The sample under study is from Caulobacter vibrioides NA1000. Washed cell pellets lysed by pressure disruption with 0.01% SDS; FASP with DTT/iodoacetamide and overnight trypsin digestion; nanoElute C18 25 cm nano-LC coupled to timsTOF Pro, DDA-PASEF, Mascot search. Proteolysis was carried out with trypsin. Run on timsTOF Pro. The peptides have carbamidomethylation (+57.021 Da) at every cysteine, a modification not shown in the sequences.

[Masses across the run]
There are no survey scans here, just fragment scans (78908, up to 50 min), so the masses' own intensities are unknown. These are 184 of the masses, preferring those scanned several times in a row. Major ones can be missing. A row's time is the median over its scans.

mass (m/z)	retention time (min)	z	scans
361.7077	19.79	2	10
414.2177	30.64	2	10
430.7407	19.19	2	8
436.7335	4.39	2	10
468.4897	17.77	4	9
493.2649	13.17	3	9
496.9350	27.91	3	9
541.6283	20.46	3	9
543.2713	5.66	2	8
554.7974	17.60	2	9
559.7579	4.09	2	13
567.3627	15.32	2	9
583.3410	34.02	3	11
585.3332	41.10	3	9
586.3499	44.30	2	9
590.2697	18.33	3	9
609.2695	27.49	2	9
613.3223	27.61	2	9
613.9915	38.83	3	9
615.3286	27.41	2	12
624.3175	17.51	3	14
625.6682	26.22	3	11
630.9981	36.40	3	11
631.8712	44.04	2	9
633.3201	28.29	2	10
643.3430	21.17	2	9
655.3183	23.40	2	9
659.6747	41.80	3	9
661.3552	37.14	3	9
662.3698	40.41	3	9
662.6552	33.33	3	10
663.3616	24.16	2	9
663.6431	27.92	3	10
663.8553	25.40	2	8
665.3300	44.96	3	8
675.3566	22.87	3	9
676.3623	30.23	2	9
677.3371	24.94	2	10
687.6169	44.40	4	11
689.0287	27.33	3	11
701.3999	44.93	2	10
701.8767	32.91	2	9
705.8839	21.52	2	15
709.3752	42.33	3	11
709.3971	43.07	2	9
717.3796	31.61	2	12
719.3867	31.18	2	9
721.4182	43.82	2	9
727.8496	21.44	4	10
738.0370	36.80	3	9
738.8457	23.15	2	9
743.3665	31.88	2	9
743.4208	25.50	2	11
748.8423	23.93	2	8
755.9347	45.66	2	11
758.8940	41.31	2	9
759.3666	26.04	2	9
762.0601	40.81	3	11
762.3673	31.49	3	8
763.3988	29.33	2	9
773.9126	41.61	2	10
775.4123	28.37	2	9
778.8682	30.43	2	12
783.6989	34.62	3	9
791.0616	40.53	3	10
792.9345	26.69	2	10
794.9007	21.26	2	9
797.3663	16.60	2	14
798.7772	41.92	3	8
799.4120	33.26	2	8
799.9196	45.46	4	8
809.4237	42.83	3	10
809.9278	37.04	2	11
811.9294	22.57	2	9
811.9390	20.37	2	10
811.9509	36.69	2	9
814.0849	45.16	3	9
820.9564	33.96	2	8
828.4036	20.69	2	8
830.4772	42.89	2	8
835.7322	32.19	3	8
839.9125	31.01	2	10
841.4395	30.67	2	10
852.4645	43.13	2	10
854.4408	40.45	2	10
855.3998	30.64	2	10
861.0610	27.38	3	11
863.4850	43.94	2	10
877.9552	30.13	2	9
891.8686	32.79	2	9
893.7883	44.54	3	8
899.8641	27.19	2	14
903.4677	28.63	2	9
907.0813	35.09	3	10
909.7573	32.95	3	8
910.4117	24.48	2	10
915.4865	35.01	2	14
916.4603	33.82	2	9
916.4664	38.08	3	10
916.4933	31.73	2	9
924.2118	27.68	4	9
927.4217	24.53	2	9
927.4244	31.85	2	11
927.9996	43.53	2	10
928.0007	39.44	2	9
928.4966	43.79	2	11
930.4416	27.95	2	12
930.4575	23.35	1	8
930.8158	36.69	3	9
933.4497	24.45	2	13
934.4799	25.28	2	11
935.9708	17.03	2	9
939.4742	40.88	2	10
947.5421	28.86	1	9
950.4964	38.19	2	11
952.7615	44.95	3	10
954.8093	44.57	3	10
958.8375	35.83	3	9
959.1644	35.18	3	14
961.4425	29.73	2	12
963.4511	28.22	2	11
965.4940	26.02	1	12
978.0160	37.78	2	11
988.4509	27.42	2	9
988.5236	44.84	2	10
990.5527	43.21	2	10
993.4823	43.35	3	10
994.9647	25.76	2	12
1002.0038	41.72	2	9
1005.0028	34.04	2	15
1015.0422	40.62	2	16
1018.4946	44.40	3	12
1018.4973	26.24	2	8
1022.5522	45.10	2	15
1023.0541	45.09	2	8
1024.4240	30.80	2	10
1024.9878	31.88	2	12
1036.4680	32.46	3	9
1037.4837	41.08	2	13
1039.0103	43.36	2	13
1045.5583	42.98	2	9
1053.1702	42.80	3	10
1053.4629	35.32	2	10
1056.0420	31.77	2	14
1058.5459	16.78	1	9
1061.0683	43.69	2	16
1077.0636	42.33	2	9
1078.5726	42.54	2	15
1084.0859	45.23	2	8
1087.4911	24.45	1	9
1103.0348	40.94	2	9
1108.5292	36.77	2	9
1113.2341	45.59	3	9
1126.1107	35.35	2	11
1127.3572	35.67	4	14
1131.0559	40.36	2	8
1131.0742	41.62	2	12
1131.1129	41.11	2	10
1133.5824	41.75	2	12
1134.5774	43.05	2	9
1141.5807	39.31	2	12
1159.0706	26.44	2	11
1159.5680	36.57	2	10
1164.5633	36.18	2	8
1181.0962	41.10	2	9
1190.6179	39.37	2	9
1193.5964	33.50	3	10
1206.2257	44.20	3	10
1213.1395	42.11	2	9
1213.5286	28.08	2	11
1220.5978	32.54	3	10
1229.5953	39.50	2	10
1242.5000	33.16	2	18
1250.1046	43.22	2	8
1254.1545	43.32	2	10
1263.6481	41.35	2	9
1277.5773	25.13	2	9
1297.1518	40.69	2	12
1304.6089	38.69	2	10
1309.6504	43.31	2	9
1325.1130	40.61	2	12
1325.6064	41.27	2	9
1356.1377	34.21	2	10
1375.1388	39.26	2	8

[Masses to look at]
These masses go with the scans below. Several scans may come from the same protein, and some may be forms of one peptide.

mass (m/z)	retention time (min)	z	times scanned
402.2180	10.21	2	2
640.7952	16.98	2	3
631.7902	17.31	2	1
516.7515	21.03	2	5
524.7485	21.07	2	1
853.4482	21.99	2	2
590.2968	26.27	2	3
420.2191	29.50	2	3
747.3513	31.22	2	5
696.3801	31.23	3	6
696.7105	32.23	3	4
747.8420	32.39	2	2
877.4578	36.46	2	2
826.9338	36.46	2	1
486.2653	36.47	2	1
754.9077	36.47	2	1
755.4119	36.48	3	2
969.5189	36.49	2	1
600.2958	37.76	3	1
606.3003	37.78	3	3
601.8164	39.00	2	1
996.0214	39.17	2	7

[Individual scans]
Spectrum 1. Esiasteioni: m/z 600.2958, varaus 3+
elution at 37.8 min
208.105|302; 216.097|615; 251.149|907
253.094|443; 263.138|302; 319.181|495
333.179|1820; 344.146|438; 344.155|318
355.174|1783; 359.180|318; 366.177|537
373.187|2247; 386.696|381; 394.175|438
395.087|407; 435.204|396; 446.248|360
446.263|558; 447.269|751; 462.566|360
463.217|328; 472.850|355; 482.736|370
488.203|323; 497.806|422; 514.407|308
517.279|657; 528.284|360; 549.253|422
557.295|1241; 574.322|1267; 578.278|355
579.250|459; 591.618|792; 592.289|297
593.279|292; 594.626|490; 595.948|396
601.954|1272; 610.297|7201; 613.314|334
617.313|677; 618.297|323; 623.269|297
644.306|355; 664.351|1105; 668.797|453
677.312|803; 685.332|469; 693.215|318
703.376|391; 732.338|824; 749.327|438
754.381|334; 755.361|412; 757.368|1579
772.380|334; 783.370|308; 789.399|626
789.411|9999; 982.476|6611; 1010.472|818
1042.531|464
Peak assignments: 333.179: y3 +ADK; 446.263: y4 +L; 574.322: y5 +Q; 789.411: y7 +SQ; 1042.531: y10 +D[-18.0106]GV; 251.149: b2 +LH; 366.177: b3 +D; 610.297: b5 +PF; 757.368: b6 +F; 1010.472: b9 +D[-18.0106]GV; 549.253: b10^2 +S; 677.312: b12^2 +QQ; 557.295: y5-NH3; 772.380: y7-NH3; 386.696: y7-NH3^2; 592.289: b5-H2O; 668.797: b12-NH3^2; 982.476: a9; 594.626: parent-NH3^3; 216.097: SQ internal; 253.094: HD internal; 344.155: SQQ internal
Peptide candidates: {"LHDPFFD[-18.0106]GVSQQLADK": "strong"}
Protein: NADH-quinone oxidoreductase subunit B (nuoB, B8GWV5)

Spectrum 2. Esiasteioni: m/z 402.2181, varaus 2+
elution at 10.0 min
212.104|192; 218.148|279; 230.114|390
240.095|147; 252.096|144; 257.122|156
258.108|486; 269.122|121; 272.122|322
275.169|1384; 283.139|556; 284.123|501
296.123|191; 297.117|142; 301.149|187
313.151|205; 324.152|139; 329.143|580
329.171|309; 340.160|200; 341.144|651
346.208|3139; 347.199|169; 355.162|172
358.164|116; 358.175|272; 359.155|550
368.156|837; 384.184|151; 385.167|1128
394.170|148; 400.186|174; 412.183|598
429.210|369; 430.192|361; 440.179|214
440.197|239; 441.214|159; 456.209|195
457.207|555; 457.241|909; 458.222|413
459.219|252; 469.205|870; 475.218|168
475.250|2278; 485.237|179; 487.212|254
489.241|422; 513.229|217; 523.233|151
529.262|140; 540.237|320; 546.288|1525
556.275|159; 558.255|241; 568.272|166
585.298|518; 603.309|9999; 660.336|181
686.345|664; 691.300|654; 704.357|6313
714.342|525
Peak assignments: 218.148: y2 +AK; 275.169: y3 +G; 346.208: y4 +A; 475.250: y5 +E; 546.288: y6 +A; 603.309: y7 +G; 704.357: y8 +T; 458.222: b5; 529.262: b6 +A; 457.241: y5-H2O; 585.298: y7-H2O; 686.345: y8-H2O; 568.272: b7-H2O; 212.104: TGA-H2O internal; 230.114: TGA internal; 258.108: GAE internal; 272.122: AEA internal; 329.143: GAEA internal; 359.155: TGAE internal
Peptide candidates: {"VTGAEAGAK": "very strong"}
Protein: Dihydrolipoyl dehydrogenase (CCNA_00346, A0A0H3C3C8)

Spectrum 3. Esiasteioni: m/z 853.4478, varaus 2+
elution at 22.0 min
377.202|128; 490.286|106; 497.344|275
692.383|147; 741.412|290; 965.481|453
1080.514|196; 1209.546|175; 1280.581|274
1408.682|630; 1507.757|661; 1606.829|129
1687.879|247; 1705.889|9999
Peak assignments: 377.202: y3 +ETK; 490.286: y4 +L; 692.383: y6 +TT; 965.481: y9 +GSE; 1080.514: y10 +D; 1209.546: y11 +E; 1280.581: y12 +A; 1408.682: y13 +K; 1507.757: y14 +V; 1606.829: y15 +V; 497.344: b5; 741.412: b7 +ED; 1705.889: parent
Peptide candidates: {"VVVKAEDGSETTLETK": "very strong"}
Protein: Dihydrolipoyl dehydrogenase (CCNA_00346, A0A0H3C3C8)

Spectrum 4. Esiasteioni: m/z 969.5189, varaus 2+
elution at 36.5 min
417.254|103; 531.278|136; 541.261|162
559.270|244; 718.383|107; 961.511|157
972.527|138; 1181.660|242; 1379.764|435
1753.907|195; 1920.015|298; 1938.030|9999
Peak assignments: 417.254: y3 +NKR; 718.383: y6 +SVD; 1181.660: y11; 1379.764: y13 +PT; 1753.907: y17; 559.270: b6; 541.261: b6-H2O; 531.278: a6; 1938.030: parent
Peptide candidates: {"IATGSEPTPLPGVSVDNKR": "strong"}
Protein: Dihydrolipoyl dehydrogenase (CCNA_00346, A0A0H3C3C8)

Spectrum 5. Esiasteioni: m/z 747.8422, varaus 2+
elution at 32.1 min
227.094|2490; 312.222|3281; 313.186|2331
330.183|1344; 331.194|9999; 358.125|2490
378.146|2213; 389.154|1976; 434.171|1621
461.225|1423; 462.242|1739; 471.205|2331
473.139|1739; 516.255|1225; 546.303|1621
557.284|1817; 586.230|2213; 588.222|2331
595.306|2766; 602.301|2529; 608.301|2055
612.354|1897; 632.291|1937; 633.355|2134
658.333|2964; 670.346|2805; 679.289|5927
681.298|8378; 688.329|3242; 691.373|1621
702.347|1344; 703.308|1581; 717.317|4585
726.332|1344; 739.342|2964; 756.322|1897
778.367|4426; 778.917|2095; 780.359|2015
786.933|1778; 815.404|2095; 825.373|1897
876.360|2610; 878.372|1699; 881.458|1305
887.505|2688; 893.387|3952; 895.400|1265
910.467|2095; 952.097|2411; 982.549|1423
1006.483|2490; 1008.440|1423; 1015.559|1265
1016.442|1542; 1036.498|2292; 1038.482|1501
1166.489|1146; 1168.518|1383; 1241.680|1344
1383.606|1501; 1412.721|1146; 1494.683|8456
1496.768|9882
Peak assignments: 331.194: y3 +PSK; 462.242: y4 +M; 679.289: y6 +GC; 778.367: y7 +V; 893.387: y8 +N[+0.9840]; 1006.483: y9 +L; 1166.489: y10 +C; 602.301: b6; 717.317: b7 +N[+0.9840]; 313.186: y3-H2O; 876.360: y8-NH3; 471.205: b5-H2O; 739.342: parent-NH3^2; 1494.683: parent
Peptide candidates: {"LGGTCLN[+0.9840]VGCMPSK": "very strong"}
Protein: Dihydrolipoyl dehydrogenase (CCNA_00346, A0A0H3C3C8)

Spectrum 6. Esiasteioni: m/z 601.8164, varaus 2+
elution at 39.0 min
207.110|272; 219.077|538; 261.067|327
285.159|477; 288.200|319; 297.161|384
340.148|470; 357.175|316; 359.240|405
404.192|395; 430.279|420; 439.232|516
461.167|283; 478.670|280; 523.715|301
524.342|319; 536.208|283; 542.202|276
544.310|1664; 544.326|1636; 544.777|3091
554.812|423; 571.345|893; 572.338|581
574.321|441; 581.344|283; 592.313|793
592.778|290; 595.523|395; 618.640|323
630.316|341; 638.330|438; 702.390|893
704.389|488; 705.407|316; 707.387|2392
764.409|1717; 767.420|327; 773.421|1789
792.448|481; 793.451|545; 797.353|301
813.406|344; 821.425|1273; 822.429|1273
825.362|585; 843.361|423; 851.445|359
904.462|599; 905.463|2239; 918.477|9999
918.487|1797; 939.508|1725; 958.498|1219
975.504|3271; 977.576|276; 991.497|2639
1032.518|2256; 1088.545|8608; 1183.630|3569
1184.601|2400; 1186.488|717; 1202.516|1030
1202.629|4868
Peak assignments: 288.200: y2 +IR; 359.240: y3 +A; 430.279: y4 +A; 544.326: y5 +N; 707.387: y6 +Y; 764.409: y7 +G; 821.425: y8 +G; 918.477: y9 +P; 975.504: y10 +G; 1032.518: y11 +G; 285.159: b4; 439.232: b6 +PG; 1202.629: parent; 822.429: y8 13C
Peptide candidates: {"IGGGPGGYNAAIR": "very strong"}
Protein: Dihydrolipoyl dehydrogenase (CCNA_00346, A0A0H3C3C8)

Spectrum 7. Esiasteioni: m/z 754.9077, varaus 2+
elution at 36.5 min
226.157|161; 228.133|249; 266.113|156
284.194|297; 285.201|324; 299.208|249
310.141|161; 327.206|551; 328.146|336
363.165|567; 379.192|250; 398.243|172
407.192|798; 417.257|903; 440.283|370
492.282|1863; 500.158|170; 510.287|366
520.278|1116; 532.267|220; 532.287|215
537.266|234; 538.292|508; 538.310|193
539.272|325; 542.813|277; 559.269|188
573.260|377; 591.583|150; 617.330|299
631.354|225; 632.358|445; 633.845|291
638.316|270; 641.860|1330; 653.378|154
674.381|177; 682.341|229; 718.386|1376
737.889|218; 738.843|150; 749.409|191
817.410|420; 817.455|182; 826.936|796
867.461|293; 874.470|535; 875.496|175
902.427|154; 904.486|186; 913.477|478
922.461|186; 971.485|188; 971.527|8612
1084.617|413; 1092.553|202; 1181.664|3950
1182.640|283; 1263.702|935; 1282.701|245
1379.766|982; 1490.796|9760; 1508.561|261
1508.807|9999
Compared with scan 4, the neutral mass is about 429.22 Da lighter. Recurring here: that scan's y3, y6, y11 and y13.
Peak assignments: 417.257: y3 +NKR; 532.287: y4 +D; 631.354: y5 +V; 718.386: y6 +S; 817.455: y7 +V; 874.470: y8 +G; 971.527: y9 +P; 1084.617: y10 +L; 542.813: y10^2; 1181.664: y11 +P; 1282.701: y12 +T; 641.860: y12^2; 1379.766: y13 +P; 328.146: b3 +EPT; 538.292: b5 +PL; 1092.553: b11; 310.141: b3-H2O; 407.192: b4-H2O; 520.278: b5-H2O; 617.330: b6-H2O; 1508.807: parent
Peptide candidates: {"EPTPLPGVSVDNKR": "very strong"}
Protein: Dihydrolipoyl dehydrogenase (CCNA_00346, A0A0H3C3C8)

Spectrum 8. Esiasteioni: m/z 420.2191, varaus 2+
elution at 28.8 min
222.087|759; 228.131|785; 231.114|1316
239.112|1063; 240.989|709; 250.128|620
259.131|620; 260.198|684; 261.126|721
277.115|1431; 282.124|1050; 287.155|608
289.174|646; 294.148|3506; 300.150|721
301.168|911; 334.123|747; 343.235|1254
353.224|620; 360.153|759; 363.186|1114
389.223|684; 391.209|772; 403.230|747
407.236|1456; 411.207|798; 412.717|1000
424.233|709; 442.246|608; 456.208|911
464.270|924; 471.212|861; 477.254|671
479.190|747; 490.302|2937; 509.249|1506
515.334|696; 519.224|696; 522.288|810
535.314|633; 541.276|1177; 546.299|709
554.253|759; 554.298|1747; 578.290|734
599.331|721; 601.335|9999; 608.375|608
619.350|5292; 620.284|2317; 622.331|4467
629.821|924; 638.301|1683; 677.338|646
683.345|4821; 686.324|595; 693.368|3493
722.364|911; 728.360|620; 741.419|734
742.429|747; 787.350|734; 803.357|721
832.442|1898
Peak assignments: 294.148: y2 +M[+15.9949]K; 407.236: y3 +L; 554.298: y4 +F; 683.345: y5 +E; 546.299: b5; 343.235: y3-CH4SO; 389.223: y3-H2O; 490.302: y4-CH4SO; 619.350: y5-CH4SO
Peptide candidates: {"GVEFLM[+15.9949]K": "strong"}
Protein: Dihydrolipoyl dehydrogenase (CCNA_00346, A0A0H3C3C8)

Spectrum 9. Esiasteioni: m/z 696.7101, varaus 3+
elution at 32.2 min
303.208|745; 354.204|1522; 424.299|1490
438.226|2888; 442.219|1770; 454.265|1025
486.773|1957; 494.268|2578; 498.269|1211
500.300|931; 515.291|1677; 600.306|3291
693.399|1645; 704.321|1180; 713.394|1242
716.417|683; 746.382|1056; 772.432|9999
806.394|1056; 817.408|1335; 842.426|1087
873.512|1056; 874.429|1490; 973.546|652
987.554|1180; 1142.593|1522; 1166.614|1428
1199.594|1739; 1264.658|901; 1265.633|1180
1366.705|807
Peak assignments: 303.208: y2 +KR; 515.291: y4 +PD; 772.432: y7 +GVT; 486.773: y9^2 +TV; 704.321: b6; 817.408: b7 +L; 874.429: b8 +G; 494.268: b9^2 +L; 498.269: y4-NH3; 1199.594: b11-H2O; 600.306: b11-H2O^2
Peptide candidates: {"RPYTQ[+0.9840]GLGLETVGVTPDKR": "moderate"}
Protein: Dihydrolipoyl dehydrogenase (CCNA_00346, A0A0H3C3C8), if the peptide is right

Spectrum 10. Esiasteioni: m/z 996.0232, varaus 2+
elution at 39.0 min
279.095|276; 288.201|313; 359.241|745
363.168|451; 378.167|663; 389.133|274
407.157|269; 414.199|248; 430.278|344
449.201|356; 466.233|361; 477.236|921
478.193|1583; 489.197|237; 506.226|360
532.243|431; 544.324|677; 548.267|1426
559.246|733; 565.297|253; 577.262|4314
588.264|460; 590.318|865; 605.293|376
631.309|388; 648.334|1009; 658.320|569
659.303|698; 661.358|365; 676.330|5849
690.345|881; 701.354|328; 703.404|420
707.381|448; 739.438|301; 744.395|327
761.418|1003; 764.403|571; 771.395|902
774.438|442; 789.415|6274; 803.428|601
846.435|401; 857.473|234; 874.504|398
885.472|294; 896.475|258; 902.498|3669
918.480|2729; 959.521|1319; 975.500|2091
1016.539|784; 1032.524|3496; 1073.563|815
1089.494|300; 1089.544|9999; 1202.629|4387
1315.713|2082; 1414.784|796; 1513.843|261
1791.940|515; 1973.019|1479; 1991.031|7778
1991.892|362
Relative to scan 6, this peptide measures about 788.41 Da heavier. The peaks in common include scan 6's y3, y4, y5, y6, y7, y9, y10 and y11. Shifted by that mass: that scan's b4 to 1073.563 (b11 here).
Peak assignments: 288.201: y2 +IR; 359.241: y3 +A; 430.278: y4 +A; 544.324: y5 +N; 707.381: y6 +Y; 764.403: y7 +G; 918.480: y9 +PG; 975.500: y10 +G; 1032.524: y11 +G; 1089.544: y12 +G; 1202.629: y13 +I; 1315.713: y14 +I; 1414.784: y15 +V; 1513.843: y16 +V; 1791.940: y18 +YD; 896.475: y18^2; 363.168: b3 +AQY; 478.193: b4 +D; 577.262: b5 +V; 676.330: b6 +V; 789.415: b7 +I; 902.498: b8 +I; 959.521: b9 +G; 1016.539: b10 +G; 1073.563: b11 +G; 559.246: b5-H2O; 658.320: b6-H2O; 659.303: b6-NH3; 885.472: b8-NH3; 648.334: a6; 761.418: a7; 874.504: a8; 1991.031: parent; 378.167: YDV internal; 407.157: QYD internal; 477.236: YDVV internal; 506.226: QYDV internal
Peptide candidates: {"AQYDVVIIGGGPGGYNAAIR": "very strong"}
Protein: Dihydrolipoyl dehydrogenase (CCNA_00346, A0A0H3C3C8)

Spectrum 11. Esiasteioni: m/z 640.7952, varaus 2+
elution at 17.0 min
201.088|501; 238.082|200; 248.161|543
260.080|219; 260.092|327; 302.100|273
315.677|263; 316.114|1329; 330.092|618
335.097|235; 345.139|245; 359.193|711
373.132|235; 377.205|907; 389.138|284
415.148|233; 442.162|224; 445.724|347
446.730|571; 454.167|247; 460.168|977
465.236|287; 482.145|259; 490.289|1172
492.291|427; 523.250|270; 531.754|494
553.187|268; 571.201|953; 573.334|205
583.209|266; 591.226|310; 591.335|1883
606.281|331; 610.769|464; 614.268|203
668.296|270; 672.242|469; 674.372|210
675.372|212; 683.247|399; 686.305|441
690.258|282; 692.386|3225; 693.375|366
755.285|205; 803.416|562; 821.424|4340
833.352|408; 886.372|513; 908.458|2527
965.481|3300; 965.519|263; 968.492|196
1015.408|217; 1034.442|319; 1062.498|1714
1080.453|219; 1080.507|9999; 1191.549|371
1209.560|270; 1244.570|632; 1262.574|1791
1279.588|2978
Compared with scan 3, the neutral mass is about 425.31 Da lighter. Shared peaks include that scan's y3, y4, y6, y9, y10 and y11. Moved by the same mass: scan 3's b7 to 316.114 (b3 here).
Peak assignments: 248.161: y2 +TK; 377.205: y3 +E; 490.289: y4 +L; 591.335: y5 +T; 692.386: y6 +T; 821.424: y7 +E; 908.458: y8 +S; 965.481: y9 +G; 1080.507: y10 +D; 1209.560: y11 +E; 201.088: b2 +AE; 316.114: b3 +D; 373.132: b4 +G; 460.168: b5 +S; 690.258: b7 +ET; 359.193: y3-H2O; 674.372: y6-H2O; 803.416: y7-H2O; 445.724: y8-H2O^2; 1062.498: y10-H2O; 531.754: y10-H2O^2; 1191.549: y11-H2O; 442.162: b5-H2O; 571.201: b6-H2O; 672.242: b7-H2O; 886.372: b9-H2O; 345.139: a4; 302.100: EDG internal
Peptide candidates: {"AEDGSETTLETK": "very strong"}
Protein: Dihydrolipoyl dehydrogenase (CCNA_00346, A0A0H3C3C8)

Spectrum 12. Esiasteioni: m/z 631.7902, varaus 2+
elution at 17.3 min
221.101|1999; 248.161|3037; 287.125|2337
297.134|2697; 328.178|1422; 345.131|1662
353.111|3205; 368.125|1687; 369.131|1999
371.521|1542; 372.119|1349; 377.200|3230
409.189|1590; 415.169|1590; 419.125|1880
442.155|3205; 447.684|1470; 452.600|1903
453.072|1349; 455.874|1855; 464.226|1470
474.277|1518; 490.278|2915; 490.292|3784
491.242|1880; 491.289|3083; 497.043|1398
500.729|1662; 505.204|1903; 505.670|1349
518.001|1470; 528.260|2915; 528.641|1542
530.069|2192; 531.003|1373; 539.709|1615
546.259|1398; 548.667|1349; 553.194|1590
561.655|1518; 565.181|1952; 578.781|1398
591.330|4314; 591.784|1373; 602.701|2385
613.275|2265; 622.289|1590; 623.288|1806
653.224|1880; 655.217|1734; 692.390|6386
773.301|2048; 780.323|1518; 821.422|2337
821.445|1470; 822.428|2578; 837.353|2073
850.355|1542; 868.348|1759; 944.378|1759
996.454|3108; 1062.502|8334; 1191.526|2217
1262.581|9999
Peak assignments: 248.161: y2 +TK; 377.200: y3 +E; 490.292: y4 +L; 591.330: y5 +T; 692.390: y6 +T; 821.422: y7 +E; 1062.502: y10 +D[-18.0106]GS; 1191.526: y11 +E; 442.155: b5; 773.301: b8 +ETT; 553.194: b6-H2O; 623.288: parent-NH3^2; 1262.581: parent
Peptide candidates: {"AED[-18.0106]GSETTLETK": "weak", "AEDGS[-18.0106]ETTLETK": "weak"}
Protein: Dihydrolipoyl dehydrogenase (CCNA_00346, A0A0H3C3C8)

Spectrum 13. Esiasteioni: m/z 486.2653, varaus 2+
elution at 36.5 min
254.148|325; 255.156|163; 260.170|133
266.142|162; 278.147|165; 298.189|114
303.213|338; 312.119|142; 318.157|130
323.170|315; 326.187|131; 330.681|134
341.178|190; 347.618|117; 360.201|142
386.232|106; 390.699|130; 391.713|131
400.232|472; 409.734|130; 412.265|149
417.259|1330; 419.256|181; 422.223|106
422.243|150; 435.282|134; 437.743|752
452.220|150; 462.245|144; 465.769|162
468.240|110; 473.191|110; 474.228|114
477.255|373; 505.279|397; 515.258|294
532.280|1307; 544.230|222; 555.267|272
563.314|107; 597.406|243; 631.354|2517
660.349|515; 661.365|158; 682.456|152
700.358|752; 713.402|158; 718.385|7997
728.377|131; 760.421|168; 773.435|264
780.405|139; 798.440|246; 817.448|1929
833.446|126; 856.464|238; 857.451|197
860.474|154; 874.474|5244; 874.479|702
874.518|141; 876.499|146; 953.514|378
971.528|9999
Against scan 7, the neutral mass is about 537.28 Da lighter. The peaks in common include scan 7's y3, y4, y5, y6, y7 and y8. Shifted by that mass: scan 7's b11 to 555.267 (b6 here).
Peak assignments: 303.213: y2 +KR; 417.259: y3 +N; 532.280: y4 +D; 631.354: y5 +V; 718.385: y6 +S; 817.448: y7 +V; 874.474: y8 +G; 437.743: y8^2; 254.148: b3 +PGV; 341.178: b4 +S; 555.267: b6 +VD; 400.232: y3-NH3; 515.258: y4-NH3; 856.464: y8-H2O; 857.451: y8-NH3; 323.170: b4-H2O; 422.243: b5-H2O; 390.699: b8-NH3^2; 477.255: parent-H2O^2; 971.528: parent
Peptide candidates: {"PGVSVDNKR": "very strong"}
Protein: Dihydrolipoyl dehydrogenase (CCNA_00346, A0A0H3C3C8)

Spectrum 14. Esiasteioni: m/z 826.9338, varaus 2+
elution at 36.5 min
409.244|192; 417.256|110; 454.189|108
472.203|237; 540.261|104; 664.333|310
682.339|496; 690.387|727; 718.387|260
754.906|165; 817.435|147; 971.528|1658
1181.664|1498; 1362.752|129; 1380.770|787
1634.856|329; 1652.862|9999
Relative to scan 7, this peptide measures about 144.05 Da heavier. Recurring here: scan 7's y3, y6, y9 and y11. Shifted by that mass: that scan's b3 to 472.203 (b5 here), b5 to 682.339 (b7 here).
Peak assignments: 417.256: y3 +NKR; 718.387: y6 +SVD; 971.528: y9 +PGV; 1181.664: y11 +PL; 690.387: y13^2 +PT; 754.906: y14^2 +E; 472.203: b5; 682.339: b7 +PL; 454.189: b5-H2O; 664.333: b7-H2O; 1652.862: parent; 409.244: PTPL internal
Peptide candidates: {"GSEPTPLPGVSVDNKR": "strong"}
Protein: Dihydrolipoyl dehydrogenase (CCNA_00346, A0A0H3C3C8)

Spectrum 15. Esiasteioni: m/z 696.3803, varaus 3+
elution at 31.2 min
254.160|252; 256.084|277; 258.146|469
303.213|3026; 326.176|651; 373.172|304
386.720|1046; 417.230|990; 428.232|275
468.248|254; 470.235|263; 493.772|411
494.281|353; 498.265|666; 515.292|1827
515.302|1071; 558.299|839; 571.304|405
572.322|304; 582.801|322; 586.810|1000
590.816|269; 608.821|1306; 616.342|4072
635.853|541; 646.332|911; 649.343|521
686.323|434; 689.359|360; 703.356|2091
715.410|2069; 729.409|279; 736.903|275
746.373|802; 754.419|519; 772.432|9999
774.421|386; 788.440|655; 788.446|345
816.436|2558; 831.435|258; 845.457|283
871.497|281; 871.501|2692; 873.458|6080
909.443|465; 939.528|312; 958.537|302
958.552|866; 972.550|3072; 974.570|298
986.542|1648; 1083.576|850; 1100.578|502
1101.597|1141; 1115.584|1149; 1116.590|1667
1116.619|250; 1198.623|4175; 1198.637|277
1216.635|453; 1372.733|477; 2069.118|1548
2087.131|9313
Peak assignments: 303.213: y2 +KR; 515.292: y4 +PD; 616.342: y5 +T; 715.410: y6 +V; 772.432: y7 +G; 386.720: y7^2; 871.501: y8 +V; 972.550: y9 +T; 1101.597: y10 +E; 254.160: b2 +RP; 417.230: b3 +Y; 646.332: b5 +TQ; 703.356: b6 +G; 816.436: b7 +L; 873.458: b8 +G; 986.542: b9 +L; 493.772: b9^2; 1115.584: b10 +E; 558.299: b10^2; 1216.635: b11 +T; 608.821: b11^2; 1372.733: b13 +VG; 498.265: y4-NH3; 754.419: y7-H2O; 1083.576: y10-H2O; 686.323: b6-NH3; 428.232: b8-H2O^2; 1198.623: b11-H2O; 649.343: b12-H2O^2; 788.440: a7; 958.552: a9; 2087.131: parent; 258.146: TVG internal
Peptide candidates: {"RPYTQGLGLETVGVTPDKR": "very strong"}
Protein: Dihydrolipoyl dehydrogenase (CCNA_00346, A0A0H3C3C8)

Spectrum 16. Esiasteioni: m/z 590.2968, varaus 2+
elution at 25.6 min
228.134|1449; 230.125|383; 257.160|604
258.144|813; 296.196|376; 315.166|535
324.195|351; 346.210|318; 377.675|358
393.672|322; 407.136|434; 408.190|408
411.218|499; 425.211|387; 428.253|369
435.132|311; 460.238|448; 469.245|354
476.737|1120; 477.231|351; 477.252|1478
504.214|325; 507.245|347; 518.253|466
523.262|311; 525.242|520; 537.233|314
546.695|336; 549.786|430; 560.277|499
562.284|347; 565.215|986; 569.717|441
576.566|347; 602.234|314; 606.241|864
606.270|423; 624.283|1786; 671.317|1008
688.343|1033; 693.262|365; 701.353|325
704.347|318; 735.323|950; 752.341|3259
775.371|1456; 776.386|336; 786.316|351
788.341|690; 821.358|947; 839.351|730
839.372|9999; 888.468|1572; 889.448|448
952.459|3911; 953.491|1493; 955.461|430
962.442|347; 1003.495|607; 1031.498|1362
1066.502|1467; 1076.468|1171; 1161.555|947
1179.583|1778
Peak assignments: 346.210: y3 +AQK; 477.252: y4 +M; 624.283: y5 +M[+15.9949]; 752.341: y6 +Q; 839.372: y7 +S; 952.459: y8 +L; 476.737: y8^2; 1066.502: y9 +N; 228.134: b2 +LN; 428.253: b4 +LS; 257.160: y2-H2O; 258.144: y2-NH3; 688.343: y6-CH4SO; 735.323: y6-NH3; 775.371: y7-CH4SO; 821.358: y7-H2O; 525.242: y9-NH3^2; 324.195: b3-NH3; 411.218: b4-NH3; 1179.583: parent; 315.166: NLS internal
Peptide candidates: {"LNLSQM[+15.9949]MAQK": "strong"}
Protein: Dihydrolipoyl dehydrogenase (CCNA_00346, A0A0H3C3C8)

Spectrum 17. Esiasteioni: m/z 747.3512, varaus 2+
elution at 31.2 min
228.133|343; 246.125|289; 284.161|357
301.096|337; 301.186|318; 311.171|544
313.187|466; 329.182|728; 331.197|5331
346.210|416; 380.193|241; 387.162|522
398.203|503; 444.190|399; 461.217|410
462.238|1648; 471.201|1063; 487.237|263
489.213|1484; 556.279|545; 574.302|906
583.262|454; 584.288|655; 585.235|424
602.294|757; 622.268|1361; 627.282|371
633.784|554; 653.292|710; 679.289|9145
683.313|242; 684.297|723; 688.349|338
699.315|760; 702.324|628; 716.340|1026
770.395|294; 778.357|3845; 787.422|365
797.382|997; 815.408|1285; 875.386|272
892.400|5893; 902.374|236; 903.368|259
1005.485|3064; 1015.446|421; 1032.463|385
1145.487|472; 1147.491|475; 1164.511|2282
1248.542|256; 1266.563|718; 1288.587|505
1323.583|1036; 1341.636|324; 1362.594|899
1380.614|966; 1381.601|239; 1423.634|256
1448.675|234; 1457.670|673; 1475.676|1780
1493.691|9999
Compared with scan 5, this peptide measures about 0.98 Da lighter. Shared peaks include that scan's b6, y3, y4, y6 and y7. Shifted by that mass: scan 5's b7 to 716.340, y8 to 892.400, y9 to 1005.485.
Peak assignments: 331.197: y3 +PSK; 462.238: y4 +M; 622.268: y5 +C; 679.289: y6 +G; 778.357: y7 +V; 892.400: y8 +N; 1005.485: y9 +L; 583.262: y10^2 +C; 1266.563: y11 +T; 633.784: y11^2; 1323.583: y12 +G; 1380.614: y13 +G; 228.133: b3 +LGG; 329.182: b4 +T; 489.213: b5 +C; 602.294: b6 +L; 716.340: b7 +N; 815.408: b8 +V; 1032.463: b10 +GC; 313.187: y3-H2O; 1248.542: y11-H2O; 653.292: y12-H2O^2; 1362.594: y13-H2O; 311.171: b4-H2O; 471.201: b5-H2O; 584.288: b6-H2O; 699.315: b7-NH3; 1145.487: b11-H2O; 301.186: a4; 461.217: a5; 574.302: a6; 688.349: a7; 1493.691: parent
Peptide candidates: {"LGGTCLNVGCMPSK": "very strong"}
Protein: Dihydrolipoyl dehydrogenase (CCNA_00346, A0A0H3C3C8)

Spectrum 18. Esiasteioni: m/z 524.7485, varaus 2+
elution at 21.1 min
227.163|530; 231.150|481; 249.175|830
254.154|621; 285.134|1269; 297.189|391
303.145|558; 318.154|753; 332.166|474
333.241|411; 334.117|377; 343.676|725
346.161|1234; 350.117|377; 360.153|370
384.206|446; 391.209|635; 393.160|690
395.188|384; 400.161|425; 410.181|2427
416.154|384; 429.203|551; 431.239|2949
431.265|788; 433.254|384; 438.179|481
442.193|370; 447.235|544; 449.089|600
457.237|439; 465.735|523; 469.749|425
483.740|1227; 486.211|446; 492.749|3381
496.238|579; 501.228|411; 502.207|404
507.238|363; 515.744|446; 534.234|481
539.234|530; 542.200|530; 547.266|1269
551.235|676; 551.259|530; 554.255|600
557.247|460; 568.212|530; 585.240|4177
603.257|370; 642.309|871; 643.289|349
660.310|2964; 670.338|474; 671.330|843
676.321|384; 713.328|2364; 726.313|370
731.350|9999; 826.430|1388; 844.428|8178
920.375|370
Peak assignments: 431.239: y3 +HFK; 660.310: y5 +ND; 731.350: y6 +A; 844.428: y7 +I; 496.238: y8^2 +M[+15.9949]; 318.154: b3 +GM[+15.9949]I; 642.309: y5-H2O; 643.289: y5-NH3; 713.328: y6-H2O; 826.430: y7-H2O; 486.211: b5-NH3; 554.255: b6-CH4SO; 492.749: parent-CH4SO^2; 515.744: parent-H2O^2; 285.134: HF internal; 332.166: M[+15.9949]IA internal; 400.161: DHF internal
Peptide candidates: {"GM[+15.9949]IANDHFK": "very strong"}
Protein: Dihydrolipoyl dehydrogenase (CCNA_00346, A0A0H3C3C8)

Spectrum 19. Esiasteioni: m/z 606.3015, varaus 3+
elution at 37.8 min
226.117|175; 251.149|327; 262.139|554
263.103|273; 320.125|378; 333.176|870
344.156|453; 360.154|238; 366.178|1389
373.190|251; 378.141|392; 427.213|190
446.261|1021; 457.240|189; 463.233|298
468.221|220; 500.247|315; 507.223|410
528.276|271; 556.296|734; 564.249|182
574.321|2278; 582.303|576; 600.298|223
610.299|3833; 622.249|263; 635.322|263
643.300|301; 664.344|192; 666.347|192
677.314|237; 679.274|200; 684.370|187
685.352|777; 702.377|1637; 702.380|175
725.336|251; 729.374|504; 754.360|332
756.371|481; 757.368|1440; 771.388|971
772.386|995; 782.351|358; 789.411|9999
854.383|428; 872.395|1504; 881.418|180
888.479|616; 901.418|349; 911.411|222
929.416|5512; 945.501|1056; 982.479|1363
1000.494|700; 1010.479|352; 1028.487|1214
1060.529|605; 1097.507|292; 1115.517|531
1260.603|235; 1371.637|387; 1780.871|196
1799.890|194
Against scan 1, this peptide measures about 18.02 Da heavier. Shared peaks include scan 1's b2, b3, b5, b6, y3, y4, y5 and y7. Shifted by that mass: that scan's b9 to 1028.487, y10 to 1060.529.
Peak assignments: 262.139: y2 +DK; 333.176: y3 +A; 446.261: y4 +L; 574.321: y5 +Q; 702.377: y6 +Q; 789.411: y7 +S; 888.479: y8 +V; 945.501: y9 +G; 1060.529: y10 +D; 251.149: b2 +LH; 366.178: b3 +D; 463.233: b4 +P; 610.299: b5 +F; 757.368: b6 +F; 872.395: b7 +D; 929.416: b8 +G; 1028.487: b9 +V; 1115.517: b10 +S; 1371.637: b12 +QQ; 684.370: y6-H2O; 685.352: y6-NH3; 772.386: y7-NH3; 854.383: b7-H2O; 911.411: b8-H2O; 1010.479: b9-H2O; 1097.507: b10-H2O; 677.314: b12-H2O^2; 582.303: a5; 729.374: a6; 901.418: a8; 1000.494: a9; 600.298: parent-H2O^3; 263.103: FD internal; 320.125: FDG internal; 344.156: SQQ internal; 360.154: DPF internal; 457.240: SQQL internal; 507.223: DPFF internal; 564.249: PFFDG internal
Peptide candidates: {"LHDPFFDGVSQQLADK": "very strong"}
Protein: NADH-quinone oxidoreductase subunit B (nuoB, B8GWV5)

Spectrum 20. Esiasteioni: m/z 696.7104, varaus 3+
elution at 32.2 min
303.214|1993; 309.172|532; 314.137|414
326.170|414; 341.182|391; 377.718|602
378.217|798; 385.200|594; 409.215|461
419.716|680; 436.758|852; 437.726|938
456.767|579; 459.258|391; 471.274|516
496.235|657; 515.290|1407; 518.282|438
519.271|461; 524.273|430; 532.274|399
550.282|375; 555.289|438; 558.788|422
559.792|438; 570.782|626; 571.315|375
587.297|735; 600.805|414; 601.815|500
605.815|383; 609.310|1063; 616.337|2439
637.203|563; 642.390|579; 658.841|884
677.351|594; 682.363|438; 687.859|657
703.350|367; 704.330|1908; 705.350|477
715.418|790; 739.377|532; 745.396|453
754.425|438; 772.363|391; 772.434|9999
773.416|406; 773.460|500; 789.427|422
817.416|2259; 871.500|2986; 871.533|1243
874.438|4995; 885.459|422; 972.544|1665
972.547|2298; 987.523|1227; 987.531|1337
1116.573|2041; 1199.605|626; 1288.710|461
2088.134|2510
Relative to scan 15, the neutral mass is about 0.99 Da heavier. Shared peaks include scan 15's y2, y4, y5, y6, y7, y8 and y9. Moved by the same mass: that scan's b6 to 704.330, b7 to 817.416, b8 to 874.438, b9 to 987.523, b10 to 1116.573.
Peak assignments: 303.214: y2 +KR; 515.290: y4 +PD; 616.337: y5 +T; 715.418: y6 +V; 772.434: y7 +G; 871.500: y8 +V; 972.547: y9 +T; 518.282: b4; 704.330: b6 +Q[+0.9840]G; 817.416: b7 +L; 409.215: b7^2; 874.438: b8 +G; 437.726: b8^2; 987.523: b9 +L; 1116.573: b10 +E; 558.788: b10^2; 609.310: b11^2 +T; 658.841: b12^2 +V; 754.425: y7-H2O; 377.718: y7-H2O^2; 550.282: b10-NH3^2; 1199.605: b11-H2O; 600.805: b11-NH3^2; 789.427: a7; 314.137: TPD internal; 341.182: PDK internal
Peptide candidates: {"RPYTQ[+0.9840]GLGLETVGVTPDKR": "strong"}
Protein: Dihydrolipoyl dehydrogenase (CCNA_00346, A0A0H3C3C8)

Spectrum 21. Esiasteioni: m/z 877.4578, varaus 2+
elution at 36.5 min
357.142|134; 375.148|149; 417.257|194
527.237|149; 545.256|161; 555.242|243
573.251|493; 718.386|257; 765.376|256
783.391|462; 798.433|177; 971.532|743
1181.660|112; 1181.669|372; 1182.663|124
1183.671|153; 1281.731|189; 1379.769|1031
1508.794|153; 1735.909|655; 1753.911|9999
Against scan 14, this peptide measures about 101.05 Da heavier. Shared peaks include scan 14's y3, y6, y9 and y11. Shifted by that mass: that scan's b5 to 573.251 (b6 here), b7 to 783.391 (b8 here).
Peak assignments: 417.257: y3 +NKR; 718.386: y6 +SVD; 971.532: y9 +PGV; 1181.660: y11 +PL; 1379.769: y13 +PT; 1508.794: y14 +E; 798.433: y15^2 +S; 375.148: b4; 573.251: b6 +PT; 783.391: b8 +PL; 357.142: b4-H2O; 555.242: b6-H2O; 765.376: b8-H2O; 545.256: a6; 1753.911: parent; 1182.663: y11 13C; 1183.671: y11 13C2
Peptide candidates: {"TGSEPTPLPGVSVDNKR": "strong"}
Protein: Dihydrolipoyl dehydrogenase (CCNA_00346, A0A0H3C3C8)

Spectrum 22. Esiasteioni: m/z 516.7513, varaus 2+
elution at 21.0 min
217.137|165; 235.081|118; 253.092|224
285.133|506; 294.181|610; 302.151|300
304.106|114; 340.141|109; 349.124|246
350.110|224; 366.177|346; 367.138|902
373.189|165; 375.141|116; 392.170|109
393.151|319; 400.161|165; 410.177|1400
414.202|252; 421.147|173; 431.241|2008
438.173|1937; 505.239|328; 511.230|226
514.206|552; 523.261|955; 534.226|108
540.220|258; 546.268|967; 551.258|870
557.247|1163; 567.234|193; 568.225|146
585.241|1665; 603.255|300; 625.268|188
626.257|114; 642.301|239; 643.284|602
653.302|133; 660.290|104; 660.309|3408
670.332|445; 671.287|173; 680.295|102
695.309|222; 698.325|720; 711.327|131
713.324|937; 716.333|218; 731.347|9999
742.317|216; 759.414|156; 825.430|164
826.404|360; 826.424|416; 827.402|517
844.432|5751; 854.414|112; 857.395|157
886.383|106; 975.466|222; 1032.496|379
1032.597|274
Against scan 18, this peptide measures about 15.99 Da lighter. The peaks in common include scan 18's y3, y5, y6 and y7. Moved by the same mass: scan 18's b3 to 302.151.
Peak assignments: 294.181: y2 +FK; 431.241: y3 +H; 546.268: y4 +D; 660.309: y5 +N; 731.347: y6 +A; 366.177: y6^2; 844.432: y7 +I; 975.466: y8 +M; 302.151: b3 +GMI; 373.189: b4 +A; 886.383: b8; 642.301: y5-H2O; 643.284: y5-NH3; 826.424: y7-H2O; 827.402: y7-NH3; 414.202: y7-NH3^2; 585.241: b6-NH3; 1032.496: parent; 253.092: DH internal; 285.133: HF internal; 367.138: NDH internal; 400.161: DHF internal; 438.173: ANDH internal; 514.206: NDHF internal
Peptide candidates: {"GMIANDHFK": "very strong"}
Protein: Dihydrolipoyl dehydrogenase (CCNA_00346, A0A0H3C3C8)

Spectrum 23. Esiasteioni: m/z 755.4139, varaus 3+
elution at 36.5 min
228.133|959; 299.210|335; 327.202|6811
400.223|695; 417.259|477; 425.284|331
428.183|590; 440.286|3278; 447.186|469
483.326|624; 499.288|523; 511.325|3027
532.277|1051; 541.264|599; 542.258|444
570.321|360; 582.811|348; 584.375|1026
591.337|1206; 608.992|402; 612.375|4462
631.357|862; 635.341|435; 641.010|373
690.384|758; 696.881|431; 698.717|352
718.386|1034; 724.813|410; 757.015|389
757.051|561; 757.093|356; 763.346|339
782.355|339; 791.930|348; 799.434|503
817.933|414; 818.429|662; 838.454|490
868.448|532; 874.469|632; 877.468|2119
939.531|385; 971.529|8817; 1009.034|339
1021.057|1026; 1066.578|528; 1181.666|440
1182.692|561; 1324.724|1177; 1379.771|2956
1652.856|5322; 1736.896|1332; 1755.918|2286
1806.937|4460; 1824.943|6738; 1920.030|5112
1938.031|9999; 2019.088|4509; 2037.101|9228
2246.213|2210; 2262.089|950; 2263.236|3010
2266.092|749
Relative to scan 4, this peptide measures about 326.20 Da heavier. Shared peaks include scan 4's y3, y6, y11 and y13.
Peak assignments: 417.259: y3 +NKR; 532.277: y4 +D; 631.357: y5 +V; 718.386: y6 +S; 874.469: y8 +GV; 971.529: y9 +P; 1181.666: y11 +PL; 591.337: y11^2; 1379.771: y13 +PT; 690.384: y13^2; 1652.856: y16 +GSE; 877.468: y17^2 +T; 1824.943: y18 +A; 1938.031: y19 +I; 2037.101: y20 +V; 228.133: b2 +NI; 327.202: b3 +V; 440.286: b4 +I; 511.325: b5 +A; 612.375: b6 +T; 400.223: y3-NH3; 799.434: y7-H2O; 582.811: y11-NH3^2; 817.933: y16-H2O^2; 818.429: y16-NH3^2; 1736.896: y17-NH3; 1806.937: y18-H2O; 1920.030: y19-H2O; 2019.088: y20-H2O; 1066.578: y21-H2O^2; 868.448: b9-NH3; 299.210: a3; 483.326: a5; 584.375: a6
Peptide candidates: {"NIVIATGSEPTPLPGVSVDNKR": "very strong"}
Protein: Dihydrolipoyl dehydrogenase (CCNA_00346, A0A0H3C3C8)

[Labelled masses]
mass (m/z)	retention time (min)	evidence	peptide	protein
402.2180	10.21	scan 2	VTGAEAGAK	Dihydrolipoyl dehydrogenase (A0A0H3C3C8)
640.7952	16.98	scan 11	AEDGSETTLETK	Dihydrolipoyl dehydrogenase (A0A0H3C3C8)
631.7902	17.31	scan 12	AED[-18.0106]GSETTLETK (site uncertain)	Dihydrolipoyl dehydrogenase (A0A0H3C3C8)
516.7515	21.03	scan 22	GMIANDHFK	Dihydrolipoyl dehydrogenase (A0A0H3C3C8)
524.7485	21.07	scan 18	GM[+15.9949]IANDHFK	Dihydrolipoyl dehydrogenase (A0A0H3C3C8)
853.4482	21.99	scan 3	VVVKAEDGSETTLETK	Dihydrolipoyl dehydrogenase (A0A0H3C3C8)
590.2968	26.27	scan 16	LNLSQM[+15.9949]MAQK	Dihydrolipoyl dehydrogenase (A0A0H3C3C8)
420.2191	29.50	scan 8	GVEFLM[+15.9949]K	Dihydrolipoyl dehydrogenase (A0A0H3C3C8)
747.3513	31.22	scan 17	LGGTCLNVGCMPSK	Dihydrolipoyl dehydrogenase (A0A0H3C3C8)
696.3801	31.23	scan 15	RPYTQGLGLETVGVTPDKR	Dihydrolipoyl dehydrogenase (A0A0H3C3C8)
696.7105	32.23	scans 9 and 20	RPYTQ[+0.9840]GLGLETVGVTPDKR	Dihydrolipoyl dehydrogenase (A0A0H3C3C8)
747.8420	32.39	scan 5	LGGTCLN[+0.9840]VGCMPSK	Dihydrolipoyl dehydrogenase (A0A0H3C3C8)
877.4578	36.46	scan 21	TGSEPTPLPGVSVDNKR	Dihydrolipoyl dehydrogenase (A0A0H3C3C8)
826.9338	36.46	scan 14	GSEPTPLPGVSVDNKR	Dihydrolipoyl dehydrogenase (A0A0H3C3C8)
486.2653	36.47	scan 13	PGVSVDNKR	Dihydrolipoyl dehydrogenase (A0A0H3C3C8)
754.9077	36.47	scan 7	EPTPLPGVSVDNKR	Dihydrolipoyl dehydrogenase (A0A0H3C3C8)
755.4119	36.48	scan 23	NIVIATGSEPTPLPGVSVDNKR	Dihydrolipoyl dehydrogenase (A0A0H3C3C8)
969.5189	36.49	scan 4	IATGSEPTPLPGVSVDNKR	Dihydrolipoyl dehydrogenase (A0A0H3C3C8)
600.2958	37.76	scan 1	LHDPFFD[-18.0106]GVSQQLADK	nuoB
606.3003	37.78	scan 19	LHDPFFDGVSQQLADK	nuoB
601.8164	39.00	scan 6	IGGGPGGYNAAIR	Dihydrolipoyl dehydrogenase (A0A0H3C3C8)
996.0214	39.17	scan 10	AQYDVVIIGGGPGGYNAAIR	Dihydrolipoyl dehydrogenase (A0A0H3C3C8)

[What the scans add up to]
- Scans 2, 3, 4, 5, 6, 7, 8, 10, 11, 12, 13, 14, 15, 16, 17, 18, 20, 21, 22 and 23: 16 peptides of Dihydrolipoyl dehydrogenase (CCNA_00346, A0A0H3C3C8). These scans cover residues 2-21, 38-51, 79-88, 98-104, 123-160, 238-246 and 275-302 of its 466 residues. Scan 9 may belong here too.